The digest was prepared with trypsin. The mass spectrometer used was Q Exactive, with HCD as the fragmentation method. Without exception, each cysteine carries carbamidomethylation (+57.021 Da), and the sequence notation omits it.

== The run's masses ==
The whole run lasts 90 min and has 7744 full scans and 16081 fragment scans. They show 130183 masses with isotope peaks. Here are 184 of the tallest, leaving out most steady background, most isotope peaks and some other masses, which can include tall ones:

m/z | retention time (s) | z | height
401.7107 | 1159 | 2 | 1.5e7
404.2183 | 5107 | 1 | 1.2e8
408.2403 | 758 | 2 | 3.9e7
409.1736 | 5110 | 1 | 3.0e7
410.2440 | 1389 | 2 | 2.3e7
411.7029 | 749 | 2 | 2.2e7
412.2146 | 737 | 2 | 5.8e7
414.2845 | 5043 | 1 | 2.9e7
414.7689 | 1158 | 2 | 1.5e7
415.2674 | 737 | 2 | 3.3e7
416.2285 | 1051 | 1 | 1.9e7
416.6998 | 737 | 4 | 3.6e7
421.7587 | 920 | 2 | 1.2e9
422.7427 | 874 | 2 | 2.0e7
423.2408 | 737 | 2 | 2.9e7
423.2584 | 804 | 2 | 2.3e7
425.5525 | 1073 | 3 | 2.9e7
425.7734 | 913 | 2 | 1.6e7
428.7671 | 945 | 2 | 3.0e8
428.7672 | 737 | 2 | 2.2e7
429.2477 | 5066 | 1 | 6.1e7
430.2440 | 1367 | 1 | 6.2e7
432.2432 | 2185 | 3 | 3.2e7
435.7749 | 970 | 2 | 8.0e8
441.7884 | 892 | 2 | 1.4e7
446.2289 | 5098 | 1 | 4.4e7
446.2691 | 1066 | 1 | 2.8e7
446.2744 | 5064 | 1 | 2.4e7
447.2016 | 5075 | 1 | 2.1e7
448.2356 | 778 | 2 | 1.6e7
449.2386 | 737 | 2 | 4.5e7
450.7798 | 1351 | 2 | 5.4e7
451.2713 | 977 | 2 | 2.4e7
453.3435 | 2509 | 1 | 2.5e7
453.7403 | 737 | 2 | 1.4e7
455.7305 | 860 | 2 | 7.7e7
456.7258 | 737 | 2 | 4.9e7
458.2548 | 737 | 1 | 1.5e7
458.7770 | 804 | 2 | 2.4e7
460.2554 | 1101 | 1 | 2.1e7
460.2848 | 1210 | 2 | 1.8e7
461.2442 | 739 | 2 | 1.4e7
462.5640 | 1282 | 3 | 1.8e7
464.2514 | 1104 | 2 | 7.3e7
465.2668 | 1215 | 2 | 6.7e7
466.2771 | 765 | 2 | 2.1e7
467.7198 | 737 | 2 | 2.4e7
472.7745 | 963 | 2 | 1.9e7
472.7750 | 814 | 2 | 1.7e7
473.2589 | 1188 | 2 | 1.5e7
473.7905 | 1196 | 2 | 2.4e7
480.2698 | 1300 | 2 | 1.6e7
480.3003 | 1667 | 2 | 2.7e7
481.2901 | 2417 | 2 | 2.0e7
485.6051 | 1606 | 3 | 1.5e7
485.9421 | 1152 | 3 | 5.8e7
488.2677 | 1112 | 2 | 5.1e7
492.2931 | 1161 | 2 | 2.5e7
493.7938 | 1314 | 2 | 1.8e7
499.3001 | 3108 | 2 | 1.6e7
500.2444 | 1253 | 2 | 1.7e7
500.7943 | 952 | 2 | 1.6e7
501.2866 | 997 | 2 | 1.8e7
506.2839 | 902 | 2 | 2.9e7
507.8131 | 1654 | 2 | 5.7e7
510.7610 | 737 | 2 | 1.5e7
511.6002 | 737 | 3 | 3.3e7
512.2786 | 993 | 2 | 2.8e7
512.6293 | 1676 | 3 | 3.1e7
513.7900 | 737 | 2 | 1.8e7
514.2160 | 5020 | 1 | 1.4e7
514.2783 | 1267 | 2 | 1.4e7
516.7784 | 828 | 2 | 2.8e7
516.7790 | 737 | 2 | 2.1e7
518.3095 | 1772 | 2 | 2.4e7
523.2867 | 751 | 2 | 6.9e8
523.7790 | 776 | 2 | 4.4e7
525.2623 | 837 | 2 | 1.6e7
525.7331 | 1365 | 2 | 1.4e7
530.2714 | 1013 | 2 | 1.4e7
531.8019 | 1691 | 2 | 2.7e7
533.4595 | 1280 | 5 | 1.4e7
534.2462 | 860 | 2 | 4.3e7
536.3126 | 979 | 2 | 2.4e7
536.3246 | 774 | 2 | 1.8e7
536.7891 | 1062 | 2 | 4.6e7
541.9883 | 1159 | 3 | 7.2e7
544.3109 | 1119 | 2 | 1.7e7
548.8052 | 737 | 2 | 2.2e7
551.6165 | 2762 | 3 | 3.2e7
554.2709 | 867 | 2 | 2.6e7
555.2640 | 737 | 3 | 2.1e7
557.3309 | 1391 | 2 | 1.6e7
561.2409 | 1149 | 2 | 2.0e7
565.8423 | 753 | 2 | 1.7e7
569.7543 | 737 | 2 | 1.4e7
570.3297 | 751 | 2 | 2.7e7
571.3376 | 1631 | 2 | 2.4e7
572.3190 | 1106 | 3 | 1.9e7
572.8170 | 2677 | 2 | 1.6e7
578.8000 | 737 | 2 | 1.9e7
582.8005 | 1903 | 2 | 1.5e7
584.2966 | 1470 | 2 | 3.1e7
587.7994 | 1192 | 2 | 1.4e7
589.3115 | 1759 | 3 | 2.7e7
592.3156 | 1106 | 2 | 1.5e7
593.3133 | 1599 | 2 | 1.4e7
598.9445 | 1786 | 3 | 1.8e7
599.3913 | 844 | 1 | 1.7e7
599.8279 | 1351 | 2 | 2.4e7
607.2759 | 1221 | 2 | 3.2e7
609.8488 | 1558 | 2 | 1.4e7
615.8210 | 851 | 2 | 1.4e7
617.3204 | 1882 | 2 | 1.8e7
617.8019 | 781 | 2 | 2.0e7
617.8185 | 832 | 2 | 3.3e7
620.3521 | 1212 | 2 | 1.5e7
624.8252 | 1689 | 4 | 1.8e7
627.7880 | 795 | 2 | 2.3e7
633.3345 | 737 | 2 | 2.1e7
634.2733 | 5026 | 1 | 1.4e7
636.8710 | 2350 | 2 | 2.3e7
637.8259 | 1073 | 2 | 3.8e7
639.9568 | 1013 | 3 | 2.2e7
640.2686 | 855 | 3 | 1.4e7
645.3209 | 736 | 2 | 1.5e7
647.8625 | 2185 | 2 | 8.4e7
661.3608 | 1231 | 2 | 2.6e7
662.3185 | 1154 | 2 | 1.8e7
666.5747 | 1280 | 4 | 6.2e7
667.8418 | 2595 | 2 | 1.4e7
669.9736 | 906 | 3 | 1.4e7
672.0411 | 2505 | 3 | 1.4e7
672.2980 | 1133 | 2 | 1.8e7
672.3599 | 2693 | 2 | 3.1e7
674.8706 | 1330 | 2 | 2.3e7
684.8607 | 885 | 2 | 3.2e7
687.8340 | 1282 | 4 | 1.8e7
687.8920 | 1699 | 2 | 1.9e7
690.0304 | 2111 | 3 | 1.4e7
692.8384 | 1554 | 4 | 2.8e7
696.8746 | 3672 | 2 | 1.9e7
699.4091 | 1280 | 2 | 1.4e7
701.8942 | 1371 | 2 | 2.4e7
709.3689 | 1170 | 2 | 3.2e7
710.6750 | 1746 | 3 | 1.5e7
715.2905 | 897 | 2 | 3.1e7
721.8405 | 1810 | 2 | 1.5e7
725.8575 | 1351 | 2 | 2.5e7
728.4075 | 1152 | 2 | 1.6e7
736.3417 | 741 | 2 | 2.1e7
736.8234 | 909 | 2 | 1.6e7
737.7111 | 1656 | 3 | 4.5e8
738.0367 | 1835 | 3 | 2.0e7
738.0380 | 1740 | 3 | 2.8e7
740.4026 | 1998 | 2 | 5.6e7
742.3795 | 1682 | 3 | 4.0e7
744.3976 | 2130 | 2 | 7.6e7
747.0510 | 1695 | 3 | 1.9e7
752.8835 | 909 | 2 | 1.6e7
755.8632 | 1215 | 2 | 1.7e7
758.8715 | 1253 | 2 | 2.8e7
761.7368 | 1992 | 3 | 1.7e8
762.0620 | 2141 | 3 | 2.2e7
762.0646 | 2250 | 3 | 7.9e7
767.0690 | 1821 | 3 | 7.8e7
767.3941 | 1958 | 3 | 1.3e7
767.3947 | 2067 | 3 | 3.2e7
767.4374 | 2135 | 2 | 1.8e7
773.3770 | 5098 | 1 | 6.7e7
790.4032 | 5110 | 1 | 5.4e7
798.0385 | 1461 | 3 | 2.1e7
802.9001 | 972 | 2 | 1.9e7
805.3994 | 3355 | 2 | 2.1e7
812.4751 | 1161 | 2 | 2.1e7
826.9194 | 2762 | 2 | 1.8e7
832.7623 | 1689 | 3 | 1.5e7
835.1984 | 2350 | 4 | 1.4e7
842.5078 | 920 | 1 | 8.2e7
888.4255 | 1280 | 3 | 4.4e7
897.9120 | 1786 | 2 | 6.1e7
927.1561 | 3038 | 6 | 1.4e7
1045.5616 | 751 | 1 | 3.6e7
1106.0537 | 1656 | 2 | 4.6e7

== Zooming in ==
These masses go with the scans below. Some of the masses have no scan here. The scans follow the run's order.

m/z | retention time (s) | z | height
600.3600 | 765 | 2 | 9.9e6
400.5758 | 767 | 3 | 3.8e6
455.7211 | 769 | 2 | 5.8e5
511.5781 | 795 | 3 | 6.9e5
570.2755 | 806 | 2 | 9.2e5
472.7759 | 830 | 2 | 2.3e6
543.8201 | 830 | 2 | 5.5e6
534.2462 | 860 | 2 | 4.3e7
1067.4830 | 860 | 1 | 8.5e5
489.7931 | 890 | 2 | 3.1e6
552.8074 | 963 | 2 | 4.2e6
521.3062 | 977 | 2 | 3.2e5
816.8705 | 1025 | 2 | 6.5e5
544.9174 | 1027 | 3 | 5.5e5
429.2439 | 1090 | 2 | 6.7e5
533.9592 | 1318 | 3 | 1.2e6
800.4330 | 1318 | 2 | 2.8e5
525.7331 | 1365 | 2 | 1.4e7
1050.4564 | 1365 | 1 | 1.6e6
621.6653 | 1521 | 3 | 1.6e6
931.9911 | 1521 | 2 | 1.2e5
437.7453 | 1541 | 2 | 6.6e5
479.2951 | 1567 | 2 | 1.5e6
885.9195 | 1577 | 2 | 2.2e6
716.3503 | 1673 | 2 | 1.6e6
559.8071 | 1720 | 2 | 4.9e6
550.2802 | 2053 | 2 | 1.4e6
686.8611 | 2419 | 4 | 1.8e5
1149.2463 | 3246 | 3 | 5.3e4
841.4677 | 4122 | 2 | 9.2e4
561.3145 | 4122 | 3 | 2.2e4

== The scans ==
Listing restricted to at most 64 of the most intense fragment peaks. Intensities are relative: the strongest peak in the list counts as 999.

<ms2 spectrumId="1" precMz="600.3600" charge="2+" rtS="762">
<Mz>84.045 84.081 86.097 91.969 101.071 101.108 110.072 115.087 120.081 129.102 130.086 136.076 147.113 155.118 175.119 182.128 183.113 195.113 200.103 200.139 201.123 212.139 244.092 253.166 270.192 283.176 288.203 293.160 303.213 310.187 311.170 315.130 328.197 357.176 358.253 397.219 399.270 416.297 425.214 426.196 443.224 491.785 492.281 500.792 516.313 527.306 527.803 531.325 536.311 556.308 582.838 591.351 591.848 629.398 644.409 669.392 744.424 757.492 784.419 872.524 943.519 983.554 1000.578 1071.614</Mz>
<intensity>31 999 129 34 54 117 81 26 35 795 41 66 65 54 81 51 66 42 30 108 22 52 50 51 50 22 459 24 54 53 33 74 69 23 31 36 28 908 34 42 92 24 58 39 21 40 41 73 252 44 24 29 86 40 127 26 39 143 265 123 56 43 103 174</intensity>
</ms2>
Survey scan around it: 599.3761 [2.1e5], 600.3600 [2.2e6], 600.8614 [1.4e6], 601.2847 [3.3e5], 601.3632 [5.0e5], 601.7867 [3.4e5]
Peptide call: KAQDILDIRK
How sure: very strong, 99%
Competing matches: none close
Interpreted peaks: immonium Q-17 84.045, immonium K-17 84.081, immonium L/I 86.097, immonium Q 101.071, a(1) 101.108, y(1)-18 129.102, y(1)-17 130.086, y(1) 147.113, b(2)-18 182.128, b(2)-17 183.113, internal AQ 200.103, b(2) 200.139, internal QD 244.092, internal IR 270.192, y(2) 303.213, b(3)-18 310.187, b(3)-17 311.170, internal AQD 315.130, b(3) 328.197, internal QDI 357.176, y(3)-17 399.270, y(3) 416.297, b(4)-18 425.214, b(4)-17 426.196, b(4) 443.224, y(8)-18^2+ 491.785, y(8)-17^2+ 492.281, y(8)^2+ 500.792, b(9)^2+ 527.306, y(9)-17^2+ 527.803, y(4) 531.325, y(9)^2+ 536.311, b(5) 556.308, precursor-18^2+ 591.351, precursor-17^2+ 591.848, y(5) 644.409, b(6) 669.392, y(6) 757.492, b(7) 784.419, y(7) 872.524, y(8)-17 983.554, y(8) 1000.578, y(9) 1071.614

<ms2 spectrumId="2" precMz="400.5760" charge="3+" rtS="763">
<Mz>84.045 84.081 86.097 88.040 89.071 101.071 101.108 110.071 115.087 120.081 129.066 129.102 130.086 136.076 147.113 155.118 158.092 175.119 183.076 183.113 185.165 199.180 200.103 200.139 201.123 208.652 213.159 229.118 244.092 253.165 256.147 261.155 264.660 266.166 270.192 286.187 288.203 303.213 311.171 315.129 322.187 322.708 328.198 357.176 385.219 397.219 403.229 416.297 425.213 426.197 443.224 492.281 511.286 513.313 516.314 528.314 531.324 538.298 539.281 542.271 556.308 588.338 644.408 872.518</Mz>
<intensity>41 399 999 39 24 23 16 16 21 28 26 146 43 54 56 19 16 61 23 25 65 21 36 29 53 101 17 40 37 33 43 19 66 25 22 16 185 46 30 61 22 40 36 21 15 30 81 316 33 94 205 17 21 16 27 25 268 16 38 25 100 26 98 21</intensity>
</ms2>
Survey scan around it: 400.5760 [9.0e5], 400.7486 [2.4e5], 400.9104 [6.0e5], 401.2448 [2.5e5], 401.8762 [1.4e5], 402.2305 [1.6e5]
The same neutral mass as scan 1, in a different charge state and at about the same time. Recurring here: scan 1's b(4), b(5), y(1), y(2), y(3), y(4), y(5) and y(7).
Peptide call: KAQDILDIRK
How sure: very strong, 99%
Competing matches: none close
Interpreted peaks: immonium Q-17 84.045, immonium K-17 84.081, immonium L/I 86.097, immonium D 88.040, immonium Q 101.071, a(1) 101.108, y(1)-18 129.102, y(1)-17 130.086, y(1) 147.113, b(2)-17 183.113, internal AQ 200.103, b(2) 200.139, internal DI-28 201.123, y(3)^2+ 208.652, internal DI 229.118, internal QD 244.092, y(4)^2+ 266.166, internal IR 270.192, y(2)-17 286.187, y(2) 303.213, b(3)-17 311.171, internal AQD 315.129, y(5)^2+ 322.708, b(3) 328.198, internal QDI 357.176, internal DIR 385.219, y(3) 416.297, b(4)-18 425.213, b(4)-17 426.197, b(4) 443.224, y(8)-17^2+ 492.281, y(4)-18 513.313, a(5) 528.314, y(4) 531.324, b(5)-18 538.298, b(5)-17 539.281, b(5) 556.308, y(5) 644.408, y(7) 872.518

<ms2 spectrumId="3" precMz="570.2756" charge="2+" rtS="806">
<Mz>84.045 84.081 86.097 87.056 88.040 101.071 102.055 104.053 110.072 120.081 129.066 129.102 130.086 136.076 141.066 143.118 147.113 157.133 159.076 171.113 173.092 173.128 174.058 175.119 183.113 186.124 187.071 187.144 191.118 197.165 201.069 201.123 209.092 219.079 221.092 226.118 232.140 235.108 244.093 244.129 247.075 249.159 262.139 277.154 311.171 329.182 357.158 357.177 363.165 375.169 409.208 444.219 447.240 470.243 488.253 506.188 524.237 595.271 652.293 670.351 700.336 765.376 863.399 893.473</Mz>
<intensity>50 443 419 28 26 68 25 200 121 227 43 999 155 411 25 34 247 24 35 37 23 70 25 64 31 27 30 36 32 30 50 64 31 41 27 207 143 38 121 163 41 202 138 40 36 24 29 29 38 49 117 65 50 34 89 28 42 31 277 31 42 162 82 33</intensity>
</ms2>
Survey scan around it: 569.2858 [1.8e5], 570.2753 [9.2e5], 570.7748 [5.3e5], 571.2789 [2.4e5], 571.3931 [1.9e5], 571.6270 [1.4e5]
Peptide call: MDKIGADFDK
How sure: very strong, 99%
Competing matches: none close
Interpreted peaks: immonium K-17 84.081, immonium L/I 86.097, immonium D 88.040, immonium M 104.053, immonium F 120.081, y(1)-18 129.102, y(1)-17 130.086, y(1) 147.113, a(2) 219.079, internal GAD 244.093, y(2)-18 244.129, b(2) 247.075, y(2) 262.139, b(3)-18 357.158, internal IGAD 357.177, b(3) 375.169, y(3) 409.208, y(8)^2+ 447.240, b(4)-18 470.243, b(4) 488.253, y(4) 524.237, y(5) 595.271, y(6) 652.293, y(7) 765.376, y(8) 893.473

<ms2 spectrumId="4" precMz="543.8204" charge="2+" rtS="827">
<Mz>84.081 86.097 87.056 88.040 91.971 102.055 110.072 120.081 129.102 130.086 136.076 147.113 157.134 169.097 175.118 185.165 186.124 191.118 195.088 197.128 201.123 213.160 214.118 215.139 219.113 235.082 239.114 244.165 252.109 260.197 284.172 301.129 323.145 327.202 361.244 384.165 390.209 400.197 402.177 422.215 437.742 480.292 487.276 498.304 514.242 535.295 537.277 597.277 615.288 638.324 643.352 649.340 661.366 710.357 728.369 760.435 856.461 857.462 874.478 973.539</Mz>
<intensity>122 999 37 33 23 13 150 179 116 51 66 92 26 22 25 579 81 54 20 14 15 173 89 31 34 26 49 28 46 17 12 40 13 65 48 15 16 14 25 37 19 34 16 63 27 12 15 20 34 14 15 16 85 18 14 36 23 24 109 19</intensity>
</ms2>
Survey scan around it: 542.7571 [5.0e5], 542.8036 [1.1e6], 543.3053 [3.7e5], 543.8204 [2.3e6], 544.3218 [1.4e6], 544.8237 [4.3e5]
Peptide call: IVNVYHTLK
How sure: very strong, 99%
Competing matches: none close
Interpreted peaks: immonium K-17 84.081, immonium L/I 86.097, immonium N 87.056, immonium H 110.072, y(1)-18 129.102, y(1)-17 130.086, immonium Y 136.076, y(1) 147.113, a(2) 185.165, internal VN-28 186.124, internal TL-18 197.128, b(2) 213.160, internal VN 214.118, internal TL 215.139, internal HT 239.114, y(2) 260.197, internal YH 301.129, b(3) 327.202, y(3) 361.244, internal YHT-18 384.165, internal VYH 400.197, internal YHT 402.177, y(7)^2+ 437.742, y(4)-18 480.292, y(8)^2+ 487.276, y(4) 498.304, internal NVYH 514.242, y(5)-18 643.352, y(5) 661.366, y(6) 760.435, y(7)-18 856.461, y(7)-18 13C 857.462, y(7) 874.478, y(8) 973.539

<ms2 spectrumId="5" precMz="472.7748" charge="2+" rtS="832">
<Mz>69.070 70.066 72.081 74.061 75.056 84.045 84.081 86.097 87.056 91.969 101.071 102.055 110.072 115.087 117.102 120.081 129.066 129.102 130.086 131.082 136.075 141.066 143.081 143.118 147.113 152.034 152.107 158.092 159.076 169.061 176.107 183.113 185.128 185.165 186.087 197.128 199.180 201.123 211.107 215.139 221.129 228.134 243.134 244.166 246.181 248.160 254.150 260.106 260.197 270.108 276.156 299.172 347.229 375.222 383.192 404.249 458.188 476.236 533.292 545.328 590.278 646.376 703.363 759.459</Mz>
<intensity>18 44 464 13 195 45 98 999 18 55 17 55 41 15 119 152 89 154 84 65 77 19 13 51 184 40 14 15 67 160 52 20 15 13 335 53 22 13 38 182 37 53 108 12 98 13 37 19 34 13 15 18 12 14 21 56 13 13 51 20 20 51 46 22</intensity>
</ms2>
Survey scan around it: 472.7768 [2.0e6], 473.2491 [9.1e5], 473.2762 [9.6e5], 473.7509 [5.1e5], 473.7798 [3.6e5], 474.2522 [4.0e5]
Peptide call: GQILEGTVK
How sure: strong, 95%
Competing matches: none close
Interpreted peaks: immonium V 72.081, immonium T 74.061, immonium E-18 84.045, immonium K-17 84.081, immonium L/I 86.097, immonium Q 101.071, immonium E 102.055, y(1)-18 129.102, y(1)-17 130.086, internal GT-28 131.082, internal GT-18 141.066, y(1) 147.113, a(2) 158.092, internal GT 159.076, b(2)-17 169.061, internal TV-18 183.113, b(2) 186.087, internal TV 201.123, internal LE-28 215.139, internal LE 243.134, y(2) 246.181, b(3) 299.172, y(3) 347.229, y(4) 404.249, y(5) 533.292, y(6) 646.376, y(7) 759.459

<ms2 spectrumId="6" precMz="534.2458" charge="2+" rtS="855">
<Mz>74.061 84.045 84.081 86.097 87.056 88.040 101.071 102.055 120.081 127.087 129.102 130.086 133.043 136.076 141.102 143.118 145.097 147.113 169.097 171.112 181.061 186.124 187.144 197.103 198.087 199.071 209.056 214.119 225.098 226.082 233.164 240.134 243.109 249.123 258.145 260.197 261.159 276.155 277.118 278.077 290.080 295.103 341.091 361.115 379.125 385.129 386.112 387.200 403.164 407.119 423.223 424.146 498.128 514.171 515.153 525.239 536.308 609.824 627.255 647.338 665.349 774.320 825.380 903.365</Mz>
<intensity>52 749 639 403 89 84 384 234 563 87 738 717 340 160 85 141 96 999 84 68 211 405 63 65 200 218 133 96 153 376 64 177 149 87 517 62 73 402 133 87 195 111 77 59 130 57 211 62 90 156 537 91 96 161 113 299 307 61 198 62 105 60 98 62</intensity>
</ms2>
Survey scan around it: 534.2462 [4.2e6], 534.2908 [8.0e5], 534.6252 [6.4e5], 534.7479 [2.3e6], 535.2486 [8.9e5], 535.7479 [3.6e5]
Peptide call: QNCELFEK
How sure: very strong, 99%
Competing matches: none close
Interpreted peaks: immonium E-18 84.045, immonium K-17 84.081, immonium L/I 86.097, immonium N 87.056, a(1) 101.071, immonium E 102.055, immonium F 120.081, y(1)-18 129.102, y(1)-17 130.086, immonium C(cam) 133.043, y(1) 147.113, b(2)-18 225.098, b(2)-17 226.082, internal LF-28 233.164, b(2) 243.109, internal FE-28 249.123, y(2)-18 258.145, internal LF 261.159, y(2) 276.155, internal FE 277.118, internal CE 290.080, b(3)-18 385.129, b(3)-17 386.112, internal CEL 403.164, y(3) 423.223, b(4)-18 514.171, b(4)-17 515.153, precursor-18^2+ 525.239, y(4) 536.308, b(5)-18 627.255, y(5)-18 647.338, y(5) 665.349, b(6)-18 774.320, y(6) 825.380, b(7)-18 903.365

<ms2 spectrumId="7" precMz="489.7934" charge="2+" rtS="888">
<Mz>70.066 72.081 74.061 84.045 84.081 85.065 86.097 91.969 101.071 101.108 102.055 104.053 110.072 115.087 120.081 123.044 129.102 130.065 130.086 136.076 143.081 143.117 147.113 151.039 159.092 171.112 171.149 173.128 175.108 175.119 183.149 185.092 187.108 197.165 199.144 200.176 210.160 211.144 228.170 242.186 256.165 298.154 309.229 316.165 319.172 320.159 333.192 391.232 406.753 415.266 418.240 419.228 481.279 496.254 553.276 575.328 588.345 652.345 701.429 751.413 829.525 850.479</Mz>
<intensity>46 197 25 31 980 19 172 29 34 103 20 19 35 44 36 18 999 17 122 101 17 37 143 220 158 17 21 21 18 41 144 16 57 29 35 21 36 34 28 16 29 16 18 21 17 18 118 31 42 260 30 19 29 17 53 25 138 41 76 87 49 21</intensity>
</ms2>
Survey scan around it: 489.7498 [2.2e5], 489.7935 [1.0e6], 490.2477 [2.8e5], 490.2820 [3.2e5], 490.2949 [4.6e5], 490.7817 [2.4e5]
Peptide call: KVVVGYWK
How sure: very strong, 99%
Competing matches: none close
Interpreted peaks: immonium V 72.081, immonium K-17 84.081, a(1) 101.108, y(1)-18 129.102, y(1)-17 130.086, immonium Y 136.076, y(1) 147.113, immonium W 159.092, a(2) 200.176, b(2)-18 210.160, b(2)-17 211.144, b(2) 228.170, internal VVG 256.165, b(3)-18 309.229, y(2)-17 316.165, internal VGY 320.159, y(2) 333.192, internal VVGY 419.228, precursor-17^2+ 481.279, y(3) 496.254, y(4) 553.276, y(5) 652.345, y(6) 751.413, y(7) 850.479

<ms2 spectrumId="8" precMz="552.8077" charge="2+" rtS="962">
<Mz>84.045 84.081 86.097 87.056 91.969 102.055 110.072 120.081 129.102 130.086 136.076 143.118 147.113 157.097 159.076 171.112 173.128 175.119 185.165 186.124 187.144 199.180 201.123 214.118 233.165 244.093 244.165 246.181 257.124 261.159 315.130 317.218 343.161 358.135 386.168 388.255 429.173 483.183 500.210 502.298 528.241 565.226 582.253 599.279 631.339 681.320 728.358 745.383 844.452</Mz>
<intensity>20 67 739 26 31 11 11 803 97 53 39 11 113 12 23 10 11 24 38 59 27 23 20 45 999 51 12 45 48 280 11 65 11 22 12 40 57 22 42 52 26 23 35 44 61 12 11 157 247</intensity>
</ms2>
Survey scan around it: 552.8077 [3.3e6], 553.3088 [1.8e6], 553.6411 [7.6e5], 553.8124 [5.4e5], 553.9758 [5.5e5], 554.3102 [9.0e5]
Peptide call: not identified

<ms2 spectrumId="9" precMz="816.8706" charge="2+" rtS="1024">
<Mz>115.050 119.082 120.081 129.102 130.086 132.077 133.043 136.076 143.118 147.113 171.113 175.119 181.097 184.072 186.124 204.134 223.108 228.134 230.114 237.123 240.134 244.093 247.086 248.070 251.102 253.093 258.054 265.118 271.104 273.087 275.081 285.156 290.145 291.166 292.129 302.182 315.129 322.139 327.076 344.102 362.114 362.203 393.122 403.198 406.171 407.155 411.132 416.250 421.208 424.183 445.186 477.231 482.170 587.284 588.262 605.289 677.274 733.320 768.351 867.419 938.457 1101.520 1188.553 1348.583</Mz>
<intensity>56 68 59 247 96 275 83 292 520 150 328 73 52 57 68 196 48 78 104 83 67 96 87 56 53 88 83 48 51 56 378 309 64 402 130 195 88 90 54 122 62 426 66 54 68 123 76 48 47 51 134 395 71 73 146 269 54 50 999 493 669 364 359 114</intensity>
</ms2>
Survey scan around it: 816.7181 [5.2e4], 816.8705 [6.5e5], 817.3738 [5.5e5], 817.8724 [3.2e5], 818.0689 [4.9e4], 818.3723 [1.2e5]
Peptide call: GLNCSYAVYQDASGK
How sure: very strong, 99%
Competing matches: none close
Interpreted peaks: y(1)-18 129.102, y(1)-17 130.086, immonium C(cam) 133.043, immonium Y 136.076, a(2) 143.118, y(1) 147.113, b(2) 171.113, y(2)-18 186.124, y(2) 204.134, internal SY-28 223.108, internal LN 228.134, internal QD 244.093, internal NC-28 247.086, internal CS 248.070, internal SY 251.102, internal NC 275.081, b(3) 285.156, y(3) 291.166, internal YQ 292.129, internal QDA 315.129, internal SYA 322.139, internal NCS-18 344.102, internal NCS 362.114, y(4) 362.203, internal CSY-18 393.122, internal YQD 407.155, internal CSY 411.132, internal SYAV 421.208, b(4) 445.186, y(5) 477.231, internal CSYA 482.170, y(6)-18 587.284, y(6)-17 588.262, y(6) 605.289, b(6)-18 677.274, y(7) 768.351, y(8) 867.419, y(9) 938.457, y(10) 1101.520, y(11) 1188.553, y(12) 1348.583

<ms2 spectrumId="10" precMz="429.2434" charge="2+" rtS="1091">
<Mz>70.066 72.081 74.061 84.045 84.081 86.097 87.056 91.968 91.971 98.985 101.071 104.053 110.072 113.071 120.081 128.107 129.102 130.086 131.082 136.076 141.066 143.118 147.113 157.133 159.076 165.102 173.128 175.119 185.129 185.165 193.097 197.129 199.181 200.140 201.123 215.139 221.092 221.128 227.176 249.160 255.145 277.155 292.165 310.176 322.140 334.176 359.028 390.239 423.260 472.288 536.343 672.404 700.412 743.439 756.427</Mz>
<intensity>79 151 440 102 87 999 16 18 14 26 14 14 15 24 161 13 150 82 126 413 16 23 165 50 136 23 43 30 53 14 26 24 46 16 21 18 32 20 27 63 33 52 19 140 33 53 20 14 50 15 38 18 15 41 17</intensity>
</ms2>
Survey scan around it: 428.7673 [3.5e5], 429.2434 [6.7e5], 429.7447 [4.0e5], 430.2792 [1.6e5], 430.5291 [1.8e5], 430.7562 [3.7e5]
Peptide call: TGYLLYK
How sure: very strong, 99%
Competing matches: none close
Interpreted peaks: a(1) 74.061, immonium K-17 84.081, immonium L/I 86.097, y(1)-18 129.102, y(1)-17 130.086, a(2) 131.082, immonium Y 136.076, b(2)-18 141.066, y(1) 147.113, b(2) 159.076, internal GY-28 193.097, internal LL-28 199.181, internal GY 221.092, internal LL 227.176, internal YL-28 249.160, internal YL 277.155, y(2)-18 292.165, y(2) 310.176, b(3) 322.140, internal GYL 334.176, internal YLL 390.239, y(3) 423.260, y(4) 536.343, y(6) 756.427

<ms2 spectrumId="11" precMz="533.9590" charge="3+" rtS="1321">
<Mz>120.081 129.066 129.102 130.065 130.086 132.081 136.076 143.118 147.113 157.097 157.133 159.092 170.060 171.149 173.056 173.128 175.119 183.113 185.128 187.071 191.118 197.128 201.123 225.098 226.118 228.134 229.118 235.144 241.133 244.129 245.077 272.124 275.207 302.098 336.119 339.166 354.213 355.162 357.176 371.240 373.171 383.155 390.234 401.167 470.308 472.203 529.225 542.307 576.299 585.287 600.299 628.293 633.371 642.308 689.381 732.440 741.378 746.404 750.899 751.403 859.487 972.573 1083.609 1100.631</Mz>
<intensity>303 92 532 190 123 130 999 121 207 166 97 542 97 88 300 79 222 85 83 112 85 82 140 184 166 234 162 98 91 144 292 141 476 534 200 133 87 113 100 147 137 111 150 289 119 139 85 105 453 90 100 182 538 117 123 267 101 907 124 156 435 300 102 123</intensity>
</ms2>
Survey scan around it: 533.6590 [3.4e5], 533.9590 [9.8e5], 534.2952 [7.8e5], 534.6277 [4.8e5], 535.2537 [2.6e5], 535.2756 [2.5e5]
Peptide call: VGDEVQLLGLGEDKK
How sure: very strong, 99%
Competing matches: none close
Interpreted peaks: a(2) 129.102, y(1)-17 130.086, y(1) 147.113, b(2) 157.097, internal GLG 228.134, a(3) 244.129, b(3) 272.124, y(2) 275.207, internal GDE 302.098, internal EVQ-18 339.166, internal EVQ 357.176, a(4) 373.171, b(4)-18 383.155, y(3) 390.234, b(4) 401.167, internal DEVQ 472.203, y(10)-17^2+ 542.307, y(5) 576.299, a(6) 600.299, b(6) 628.293, y(6) 689.381, b(7) 741.378, y(7) 746.404, y(14)^2+ 750.899, y(14)^2+ 13C 751.403, y(8) 859.487, y(9) 972.573, y(10)-17 1083.609, y(10) 1100.631

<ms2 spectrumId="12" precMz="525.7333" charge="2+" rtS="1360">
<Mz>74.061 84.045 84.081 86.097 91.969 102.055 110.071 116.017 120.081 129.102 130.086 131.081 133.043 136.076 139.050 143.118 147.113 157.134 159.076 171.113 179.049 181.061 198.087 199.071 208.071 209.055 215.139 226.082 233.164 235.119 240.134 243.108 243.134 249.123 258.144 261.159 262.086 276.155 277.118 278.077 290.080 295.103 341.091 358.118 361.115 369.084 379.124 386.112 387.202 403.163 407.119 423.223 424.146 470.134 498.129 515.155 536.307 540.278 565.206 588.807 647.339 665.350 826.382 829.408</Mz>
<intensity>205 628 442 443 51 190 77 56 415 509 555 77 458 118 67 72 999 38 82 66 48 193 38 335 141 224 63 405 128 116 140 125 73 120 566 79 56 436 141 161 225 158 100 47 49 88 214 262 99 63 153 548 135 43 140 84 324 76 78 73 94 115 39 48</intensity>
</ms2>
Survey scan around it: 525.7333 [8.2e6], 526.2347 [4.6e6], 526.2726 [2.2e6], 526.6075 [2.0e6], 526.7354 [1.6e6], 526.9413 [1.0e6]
Compared with scan 6, the neutral mass is about 17.03 Da lighter. Shared peaks include scan 6's y(1), y(2), y(3), y(4) and y(5). Moved by the same mass: that scan's b(2) to 226.082.
Peptide call: (pyro)-QNCELFEK
How sure: very strong, 99%
Competing matches: none close
Interpreted peaks: a(1) 84.045, immonium K-17 84.081, immonium L/I 86.097, immonium E 102.055, immonium F 120.081, y(1)-18 129.102, y(1)-17 130.086, immonium C(cam) 133.043, y(1) 147.113, a(2) 198.087, b(2)-18 208.071, b(2)-17 209.055, internal EL-28 215.139, b(2) 226.082, internal LF-28 233.164, internal EL 243.134, internal FE-28 249.123, y(2)-18 258.144, internal LF 261.159, internal CE-28 262.086, y(2) 276.155, internal FE 277.118, internal CE 290.080, a(3) 358.118, b(3)-17 369.084, b(3) 386.112, internal CEL 403.163, y(3) 423.223, b(4)-17 498.129, b(4) 515.155, y(4) 536.307, y(5)-18 647.339, y(5) 665.350

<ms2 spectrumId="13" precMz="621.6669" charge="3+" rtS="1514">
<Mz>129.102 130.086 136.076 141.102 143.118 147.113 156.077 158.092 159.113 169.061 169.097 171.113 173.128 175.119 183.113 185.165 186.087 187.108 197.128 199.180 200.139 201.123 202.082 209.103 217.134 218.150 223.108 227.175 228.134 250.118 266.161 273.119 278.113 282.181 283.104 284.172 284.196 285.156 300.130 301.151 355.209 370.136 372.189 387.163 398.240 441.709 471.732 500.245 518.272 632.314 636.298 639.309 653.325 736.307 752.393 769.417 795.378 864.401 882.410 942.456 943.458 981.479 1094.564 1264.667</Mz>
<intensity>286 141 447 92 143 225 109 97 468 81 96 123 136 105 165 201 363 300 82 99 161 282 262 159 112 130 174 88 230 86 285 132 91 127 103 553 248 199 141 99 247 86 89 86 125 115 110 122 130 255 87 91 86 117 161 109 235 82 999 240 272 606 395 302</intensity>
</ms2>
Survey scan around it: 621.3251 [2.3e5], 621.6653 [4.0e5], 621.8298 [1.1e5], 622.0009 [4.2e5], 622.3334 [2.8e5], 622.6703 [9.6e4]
Peptide call: VSNANLGLLVSYNYAHK
How sure: very strong, 99%
Competing matches: none close
Interpreted peaks: y(1)-18 129.102, y(1)-17 130.086, immonium Y 136.076, internal LG-28 143.118, y(1) 147.113, internal NA-28 158.092, a(2) 159.113, b(2)-18 169.097, internal LG 171.113, internal NA 186.087, b(2) 187.108, internal LL-28 199.180, internal NL-28 200.139, internal SN 202.082, internal AH 209.103, internal LL 227.175, internal NL 228.134, internal YN-28 250.118, y(2)-18 266.161, internal SNA 273.119, internal YN 278.113, y(2) 284.172, internal LGL 284.196, internal NLG 285.156, internal NAN 300.130, b(3) 301.151, y(3) 355.209, b(4) 372.189, internal SNAN 387.163, internal NLGL 398.240, y(7)^2+ 441.709, y(4) 518.272, y(5) 632.314, b(7)-17 639.309, b(8)-17 752.393, b(8) 769.417, y(6) 795.378, y(7)-18 864.401, y(7) 882.410, y(8) 981.479, y(9) 1094.564, y(11) 1264.667

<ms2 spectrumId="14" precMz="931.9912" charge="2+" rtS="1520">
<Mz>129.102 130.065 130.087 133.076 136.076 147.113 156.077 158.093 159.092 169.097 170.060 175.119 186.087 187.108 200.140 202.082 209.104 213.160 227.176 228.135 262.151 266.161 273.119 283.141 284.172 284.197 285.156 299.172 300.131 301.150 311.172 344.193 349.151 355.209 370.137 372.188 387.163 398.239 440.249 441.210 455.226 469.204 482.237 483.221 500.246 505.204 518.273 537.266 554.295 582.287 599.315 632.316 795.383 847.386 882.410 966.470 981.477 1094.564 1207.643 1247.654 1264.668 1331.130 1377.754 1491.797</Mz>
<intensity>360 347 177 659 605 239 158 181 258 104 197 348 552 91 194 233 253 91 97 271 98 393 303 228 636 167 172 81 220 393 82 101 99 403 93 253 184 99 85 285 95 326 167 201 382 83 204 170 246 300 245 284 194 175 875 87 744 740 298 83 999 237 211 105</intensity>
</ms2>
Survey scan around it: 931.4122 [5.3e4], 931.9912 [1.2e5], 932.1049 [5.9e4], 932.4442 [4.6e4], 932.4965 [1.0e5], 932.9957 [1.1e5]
Same neutral mass as scan 13, at another charge and at about the same time. Recurring here: scan 13's y(3), y(4), y(5), y(6), y(7), y(8), y(9) and y(11).
Peptide call: VSNANLGLLVSYNYAHK
How sure: very strong, 99%
Competing matches: none close
Interpreted peaks: y(1)-18 129.102, y(1)-17 130.087, immonium Y 136.076, y(1) 147.113, internal NA-28 158.093, b(2)-18 169.097, internal NA 186.087, b(2) 187.108, internal NL-28 200.140, internal SN 202.082, internal AH 209.104, internal LV 213.160, internal LL 227.176, internal NL 228.135, y(2)-18 266.161, internal SNA 273.119, b(3)-18 283.141, y(2) 284.172, internal LGL 284.197, internal NLG 285.156, internal ANL 299.172, internal NAN 300.131, b(3) 301.150, a(4) 344.193, internal NYA 349.151, y(3) 355.209, b(4) 372.188, internal SNAN 387.163, internal NLGL 398.239, b(5)-17 469.204, y(8)-18^2+ 482.237, y(4) 518.273, b(6)-17 582.287, b(6) 599.315, y(5) 632.316, y(6) 795.383, y(7) 882.410, y(8) 981.477, y(9) 1094.564, y(10) 1207.643, y(11)-17 1247.654, y(11) 1264.668, y(12) 1377.754, y(13) 1491.797

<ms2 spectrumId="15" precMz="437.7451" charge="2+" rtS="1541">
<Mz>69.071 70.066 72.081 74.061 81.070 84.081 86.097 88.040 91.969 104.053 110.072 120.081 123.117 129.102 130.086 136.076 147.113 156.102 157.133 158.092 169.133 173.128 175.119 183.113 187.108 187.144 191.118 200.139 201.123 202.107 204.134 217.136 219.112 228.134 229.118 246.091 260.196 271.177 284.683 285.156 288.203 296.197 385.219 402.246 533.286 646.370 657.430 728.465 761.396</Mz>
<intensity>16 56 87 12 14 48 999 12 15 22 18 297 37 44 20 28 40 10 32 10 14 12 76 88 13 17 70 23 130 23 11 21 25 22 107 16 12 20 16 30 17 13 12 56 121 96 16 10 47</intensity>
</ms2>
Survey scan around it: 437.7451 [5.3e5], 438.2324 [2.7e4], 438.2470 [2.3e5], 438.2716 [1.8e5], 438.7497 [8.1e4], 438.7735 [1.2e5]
Peptide call: LDIMNLR
How sure: very strong, 99%
Competing matches: none close
Interpreted peaks: immonium L/I 86.097, immonium D 88.040, immonium M 104.053, y(1)-17 158.092, y(1) 175.119, internal NL-28 200.139, a(2) 201.123, internal NL 228.134, b(2) 229.118, internal MN 246.091, y(2)-17 271.177, y(2) 288.203, y(3)-17 385.219, y(3) 402.246, y(4) 533.286, y(5) 646.370, y(6) 761.396

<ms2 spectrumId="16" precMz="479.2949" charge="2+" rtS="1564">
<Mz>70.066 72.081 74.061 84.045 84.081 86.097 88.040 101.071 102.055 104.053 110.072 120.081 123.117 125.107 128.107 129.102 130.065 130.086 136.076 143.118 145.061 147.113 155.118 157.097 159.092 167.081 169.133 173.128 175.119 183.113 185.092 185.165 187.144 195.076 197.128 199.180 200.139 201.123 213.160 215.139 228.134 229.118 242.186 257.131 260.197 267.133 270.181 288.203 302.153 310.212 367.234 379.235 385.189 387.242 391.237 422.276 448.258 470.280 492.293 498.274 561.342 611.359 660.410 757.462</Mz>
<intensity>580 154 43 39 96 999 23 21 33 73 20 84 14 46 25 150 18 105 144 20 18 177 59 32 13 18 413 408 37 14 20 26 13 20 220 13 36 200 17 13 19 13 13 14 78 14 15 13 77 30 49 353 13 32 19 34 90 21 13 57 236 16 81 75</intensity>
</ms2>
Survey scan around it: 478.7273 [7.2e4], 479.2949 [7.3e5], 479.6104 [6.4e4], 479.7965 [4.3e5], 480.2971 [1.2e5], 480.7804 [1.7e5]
Peptide call: LSPVLGMIK
How sure: very strong, 99%
Competing matches: none close
Interpreted peaks: immonium P 70.066, immonium V 72.081, immonium K-17 84.081, immonium L/I 86.097, immonium M 104.053, y(1)-18 129.102, y(1)-17 130.086, y(1) 147.113, internal SP-28 157.097, internal SP-18 167.081, internal PV-28 169.133, a(2) 173.128, b(2)-18 183.113, internal SP 185.092, internal VL-28 185.165, internal PV 197.128, b(2) 201.123, internal VL 213.160, y(2)-18 242.186, y(2) 260.197, a(3) 270.181, internal LGM 302.153, internal PVL 310.212, internal PVLG 367.234, y(7)^2+ 379.235, y(3) 391.237, y(4) 448.258, internal PVLGM 498.274, y(5) 561.342, internal PVLGMI 611.359, y(6) 660.410, y(7) 757.462

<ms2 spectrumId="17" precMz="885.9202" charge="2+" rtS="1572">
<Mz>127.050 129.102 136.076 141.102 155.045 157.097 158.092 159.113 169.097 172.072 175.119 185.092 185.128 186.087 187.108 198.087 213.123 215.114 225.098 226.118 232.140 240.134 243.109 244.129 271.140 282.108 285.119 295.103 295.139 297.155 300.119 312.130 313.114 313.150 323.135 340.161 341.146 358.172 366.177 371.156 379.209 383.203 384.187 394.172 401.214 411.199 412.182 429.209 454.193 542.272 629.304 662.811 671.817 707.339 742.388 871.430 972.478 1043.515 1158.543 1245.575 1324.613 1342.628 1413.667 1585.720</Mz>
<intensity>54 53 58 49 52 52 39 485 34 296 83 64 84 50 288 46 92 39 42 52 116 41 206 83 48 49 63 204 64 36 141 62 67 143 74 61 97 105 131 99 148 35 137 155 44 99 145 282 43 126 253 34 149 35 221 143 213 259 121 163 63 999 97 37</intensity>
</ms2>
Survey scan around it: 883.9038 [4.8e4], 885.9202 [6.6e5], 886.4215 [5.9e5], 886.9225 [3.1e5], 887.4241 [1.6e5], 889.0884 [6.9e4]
Peptide call: no confident match

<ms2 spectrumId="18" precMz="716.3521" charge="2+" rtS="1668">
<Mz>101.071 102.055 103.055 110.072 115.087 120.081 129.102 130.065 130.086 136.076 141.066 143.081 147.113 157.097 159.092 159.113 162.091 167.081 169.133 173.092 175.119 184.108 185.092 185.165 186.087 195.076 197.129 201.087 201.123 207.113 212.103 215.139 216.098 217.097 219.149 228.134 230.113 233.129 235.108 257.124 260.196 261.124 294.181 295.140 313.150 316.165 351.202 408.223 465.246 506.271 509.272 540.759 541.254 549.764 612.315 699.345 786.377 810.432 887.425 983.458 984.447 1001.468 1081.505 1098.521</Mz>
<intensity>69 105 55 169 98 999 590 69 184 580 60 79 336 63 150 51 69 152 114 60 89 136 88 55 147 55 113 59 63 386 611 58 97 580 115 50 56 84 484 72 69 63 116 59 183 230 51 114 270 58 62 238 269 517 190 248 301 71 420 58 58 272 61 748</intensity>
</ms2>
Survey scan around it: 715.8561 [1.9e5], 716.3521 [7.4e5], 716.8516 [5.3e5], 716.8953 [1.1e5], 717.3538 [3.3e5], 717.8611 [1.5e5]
Peptide call: FSVPNTSSFGGGFK
How sure: very strong, 99%
Competing matches: none close
Interpreted peaks: immonium F 120.081, y(1)-18 129.102, y(1)-17 130.086, y(1) 147.113, internal VP-28 169.133, internal PN-28 184.108, internal VP 197.129, a(2) 207.113, internal PN 212.103, internal NT 216.098, b(2)-18 217.097, b(2) 235.108, y(2) 294.181, internal PNT-18 295.140, internal PNT 313.150, b(3)-18 316.165, y(3) 351.202, y(4) 408.223, y(5) 465.246, y(11)-18^2+ 540.759, y(11)-17^2+ 541.254, y(11)^2+ 549.764, y(6) 612.315, y(7) 699.345, y(8) 786.377, y(9) 887.425, y(10)-18 983.458, y(10)-17 984.447, y(10) 1001.468, b(11) 1081.505, y(11) 1098.521

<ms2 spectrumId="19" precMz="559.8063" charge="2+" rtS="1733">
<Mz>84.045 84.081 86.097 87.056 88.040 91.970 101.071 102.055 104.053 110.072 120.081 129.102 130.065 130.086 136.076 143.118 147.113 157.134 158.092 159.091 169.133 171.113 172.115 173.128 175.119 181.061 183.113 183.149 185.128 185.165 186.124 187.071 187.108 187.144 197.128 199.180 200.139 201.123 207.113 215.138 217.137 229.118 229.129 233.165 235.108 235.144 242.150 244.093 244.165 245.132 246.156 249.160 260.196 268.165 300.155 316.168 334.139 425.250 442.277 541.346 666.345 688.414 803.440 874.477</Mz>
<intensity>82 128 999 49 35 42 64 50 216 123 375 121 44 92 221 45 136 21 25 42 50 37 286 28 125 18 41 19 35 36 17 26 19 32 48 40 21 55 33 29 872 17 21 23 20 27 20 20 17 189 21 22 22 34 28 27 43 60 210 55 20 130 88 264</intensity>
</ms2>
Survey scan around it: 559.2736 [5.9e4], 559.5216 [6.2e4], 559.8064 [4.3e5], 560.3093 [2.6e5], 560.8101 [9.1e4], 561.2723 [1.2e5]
Peptide call: MIADFVPVAR
How sure: very strong, 99%
Competing matches: none close
Interpreted peaks: immonium L/I 86.097, immonium D 88.040, immonium M 104.053, immonium F 120.081, internal VA-28 143.118, internal IA-28 157.134, y(1)-17 158.092, internal VP-28 169.133, internal VA 171.113, y(1) 175.119, internal IA 185.128, internal AD 187.071, internal VP 197.128, a(2) 217.137, y(2)-17 229.129, b(2) 245.132, y(2) 246.156, internal PVA 268.165, internal IAD 300.155, b(3) 316.168, internal ADF 334.139, y(4)-17 425.250, y(4) 442.277, y(5) 541.346, y(6) 688.414, y(7) 803.440, y(8) 874.477

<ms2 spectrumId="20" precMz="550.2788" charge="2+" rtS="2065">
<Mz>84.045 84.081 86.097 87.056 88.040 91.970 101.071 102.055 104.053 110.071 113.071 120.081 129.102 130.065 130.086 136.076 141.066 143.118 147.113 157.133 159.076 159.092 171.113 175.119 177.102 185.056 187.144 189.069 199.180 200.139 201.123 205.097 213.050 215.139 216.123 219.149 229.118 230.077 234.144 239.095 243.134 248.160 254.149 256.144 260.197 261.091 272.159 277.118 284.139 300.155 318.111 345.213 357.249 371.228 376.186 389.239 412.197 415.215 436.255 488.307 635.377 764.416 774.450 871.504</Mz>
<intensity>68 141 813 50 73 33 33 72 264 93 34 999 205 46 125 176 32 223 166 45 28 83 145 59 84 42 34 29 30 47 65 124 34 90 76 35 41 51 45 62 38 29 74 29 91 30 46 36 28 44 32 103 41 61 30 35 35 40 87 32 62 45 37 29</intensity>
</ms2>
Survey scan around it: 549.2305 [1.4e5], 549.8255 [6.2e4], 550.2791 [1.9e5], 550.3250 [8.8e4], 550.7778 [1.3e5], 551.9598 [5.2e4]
Peptide call: FGMEFVELK
How sure: very strong, 99%
Competing matches: none close
Interpreted peaks: immonium E-18 84.045, immonium K-17 84.081, immonium L/I 86.097, immonium E 102.055, immonium M 104.053, immonium F 120.081, y(1)-18 129.102, y(1)-17 130.086, y(1) 147.113, a(2) 177.102, internal GM 189.069, internal VE-28 201.123, b(2) 205.097, internal EL-28 215.139, internal VE 229.118, internal EL 243.134, y(2) 260.197, internal ME 261.091, internal EF 277.118, internal GME 318.111, y(3)-18 371.228, internal EFV 376.186, y(3) 389.239, y(4) 488.307, y(5) 635.377, y(6) 764.416

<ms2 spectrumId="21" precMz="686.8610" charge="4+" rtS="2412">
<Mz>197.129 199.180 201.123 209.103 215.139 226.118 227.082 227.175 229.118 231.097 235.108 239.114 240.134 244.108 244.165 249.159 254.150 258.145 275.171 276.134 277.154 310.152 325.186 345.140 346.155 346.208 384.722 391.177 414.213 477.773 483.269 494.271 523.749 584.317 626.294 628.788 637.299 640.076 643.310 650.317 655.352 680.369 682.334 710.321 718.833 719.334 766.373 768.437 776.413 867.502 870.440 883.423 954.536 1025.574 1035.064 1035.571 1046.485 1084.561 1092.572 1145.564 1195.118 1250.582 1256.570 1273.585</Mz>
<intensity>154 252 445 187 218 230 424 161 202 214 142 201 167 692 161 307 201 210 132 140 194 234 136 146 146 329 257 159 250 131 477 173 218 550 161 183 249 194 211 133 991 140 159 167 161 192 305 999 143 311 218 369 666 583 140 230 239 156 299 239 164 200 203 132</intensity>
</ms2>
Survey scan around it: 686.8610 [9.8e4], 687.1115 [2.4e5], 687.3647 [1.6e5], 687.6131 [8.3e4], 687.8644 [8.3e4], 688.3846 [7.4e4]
Peptide call: no reliable match

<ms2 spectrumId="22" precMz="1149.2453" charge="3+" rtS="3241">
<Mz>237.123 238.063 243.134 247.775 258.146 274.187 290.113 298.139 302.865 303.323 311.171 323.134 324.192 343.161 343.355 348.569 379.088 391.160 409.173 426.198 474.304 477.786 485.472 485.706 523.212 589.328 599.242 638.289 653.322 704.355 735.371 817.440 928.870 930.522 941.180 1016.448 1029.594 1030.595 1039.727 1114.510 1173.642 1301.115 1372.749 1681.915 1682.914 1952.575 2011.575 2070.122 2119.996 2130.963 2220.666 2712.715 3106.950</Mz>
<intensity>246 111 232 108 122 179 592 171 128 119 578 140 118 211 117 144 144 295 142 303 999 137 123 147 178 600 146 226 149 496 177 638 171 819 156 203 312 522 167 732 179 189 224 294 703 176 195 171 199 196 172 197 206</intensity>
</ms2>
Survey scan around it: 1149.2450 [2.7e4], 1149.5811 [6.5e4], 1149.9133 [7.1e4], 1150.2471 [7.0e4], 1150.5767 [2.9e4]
Peptide call: NDLASHVYDVTYGSIEPNVDNLVIIDDSIVR
How sure: strong, 90%
Competing matches: none close
Interpreted peaks: internal GSI 258.146, y(2) 274.187, internal PNV 311.171, b(3) 343.161, internal TYGS 409.173, internal PNVD 426.198, y(4) 474.304, y(5) 589.328, b(6) 638.289, internal PNVDNL 653.322, y(6) 704.355, y(7) 817.440, y(8) 930.522, y(9) 1029.594, b(10) 1114.510, y(15) 1681.915

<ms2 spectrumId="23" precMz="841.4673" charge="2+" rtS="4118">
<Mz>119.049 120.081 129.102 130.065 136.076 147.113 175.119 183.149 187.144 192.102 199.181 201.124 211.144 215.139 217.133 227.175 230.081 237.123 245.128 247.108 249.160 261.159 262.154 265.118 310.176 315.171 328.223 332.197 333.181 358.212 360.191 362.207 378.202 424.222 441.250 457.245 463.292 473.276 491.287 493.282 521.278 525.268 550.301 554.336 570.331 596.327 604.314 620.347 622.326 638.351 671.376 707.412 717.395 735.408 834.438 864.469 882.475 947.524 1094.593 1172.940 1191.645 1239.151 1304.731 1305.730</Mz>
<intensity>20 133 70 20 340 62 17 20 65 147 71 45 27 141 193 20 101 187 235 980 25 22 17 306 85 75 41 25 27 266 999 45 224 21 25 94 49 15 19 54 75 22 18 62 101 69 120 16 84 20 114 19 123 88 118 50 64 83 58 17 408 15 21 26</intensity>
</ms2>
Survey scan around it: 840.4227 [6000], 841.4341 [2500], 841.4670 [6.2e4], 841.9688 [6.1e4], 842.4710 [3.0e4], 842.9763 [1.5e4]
Peptide call: YTLLPFLYTLFYK
How sure: very strong, 99%
Competing matches: none close
Interpreted peaks: immonium F 120.081, y(1)-18 129.102, immonium Y 136.076, y(1) 147.113, internal LP-28 183.149, internal TL-28 187.144, internal LL-28 199.181, internal LP 211.144, internal TL 215.139, internal PF-28 217.133, internal LL 227.175, a(2) 237.123, internal PF 245.128, b(2)-18 247.108, internal FL 261.159, b(2) 265.118, y(2) 310.176, internal TLL 328.223, internal LPF 358.212, b(3)-18 360.191, internal TLF 362.207, b(3) 378.202, internal FLY 424.222, y(3) 457.245, a(4) 463.292, b(4)-18 473.276, b(4) 491.287, internal PFLY 521.278, internal FLYT 525.268, y(4) 570.331, y(9)^2+ 596.327, internal PFLYT 622.326, y(5) 671.376, a(6) 707.412, b(6)-18 717.395, b(6) 735.408, y(6) 834.438, y(7) 947.524, y(8) 1094.593, y(9) 1191.645, y(10) 1304.731, y(10) 13C 1305.730

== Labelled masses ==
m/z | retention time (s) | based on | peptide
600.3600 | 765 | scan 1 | KAQDILDIRK
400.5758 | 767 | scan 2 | KAQDILDIRK
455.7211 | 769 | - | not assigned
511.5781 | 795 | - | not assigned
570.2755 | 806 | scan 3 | MDKIGADFDK
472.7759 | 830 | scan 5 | GQILEGTVK
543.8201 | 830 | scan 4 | IVNVYHTLK
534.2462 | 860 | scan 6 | QNCELFEK
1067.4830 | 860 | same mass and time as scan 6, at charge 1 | QNCELFEK
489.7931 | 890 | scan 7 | KVVVGYWK
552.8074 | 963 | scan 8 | not assigned
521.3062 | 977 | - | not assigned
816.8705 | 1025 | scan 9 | GLNCSYAVYQDASGK
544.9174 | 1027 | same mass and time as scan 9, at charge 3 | GLNCSYAVYQDASGK
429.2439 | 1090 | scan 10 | TGYLLYK
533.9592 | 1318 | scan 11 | VGDEVQLLGLGEDKK
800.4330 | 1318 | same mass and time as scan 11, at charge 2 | VGDEVQLLGLGEDKK
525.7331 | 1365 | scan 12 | (pyro)-QNCELFEK
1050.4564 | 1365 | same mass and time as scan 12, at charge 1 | (pyro)-QNCELFEK
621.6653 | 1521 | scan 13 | VSNANLGLLVSYNYAHK
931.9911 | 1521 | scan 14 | VSNANLGLLVSYNYAHK
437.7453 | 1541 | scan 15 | LDIMNLR
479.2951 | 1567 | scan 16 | LSPVLGMIK
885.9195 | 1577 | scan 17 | not assigned
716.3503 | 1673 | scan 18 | FSVPNTSSFGGGFK
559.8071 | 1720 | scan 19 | MIADFVPVAR
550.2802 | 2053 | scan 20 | FGMEFVELK
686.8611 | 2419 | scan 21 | not assigned
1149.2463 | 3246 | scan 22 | NDLASHVYDVTYGSIEPNVDNLVIIDDSIVR
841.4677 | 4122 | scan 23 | YTLLPFLYTLFYK
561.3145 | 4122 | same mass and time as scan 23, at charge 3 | YTLLPFLYTLFYK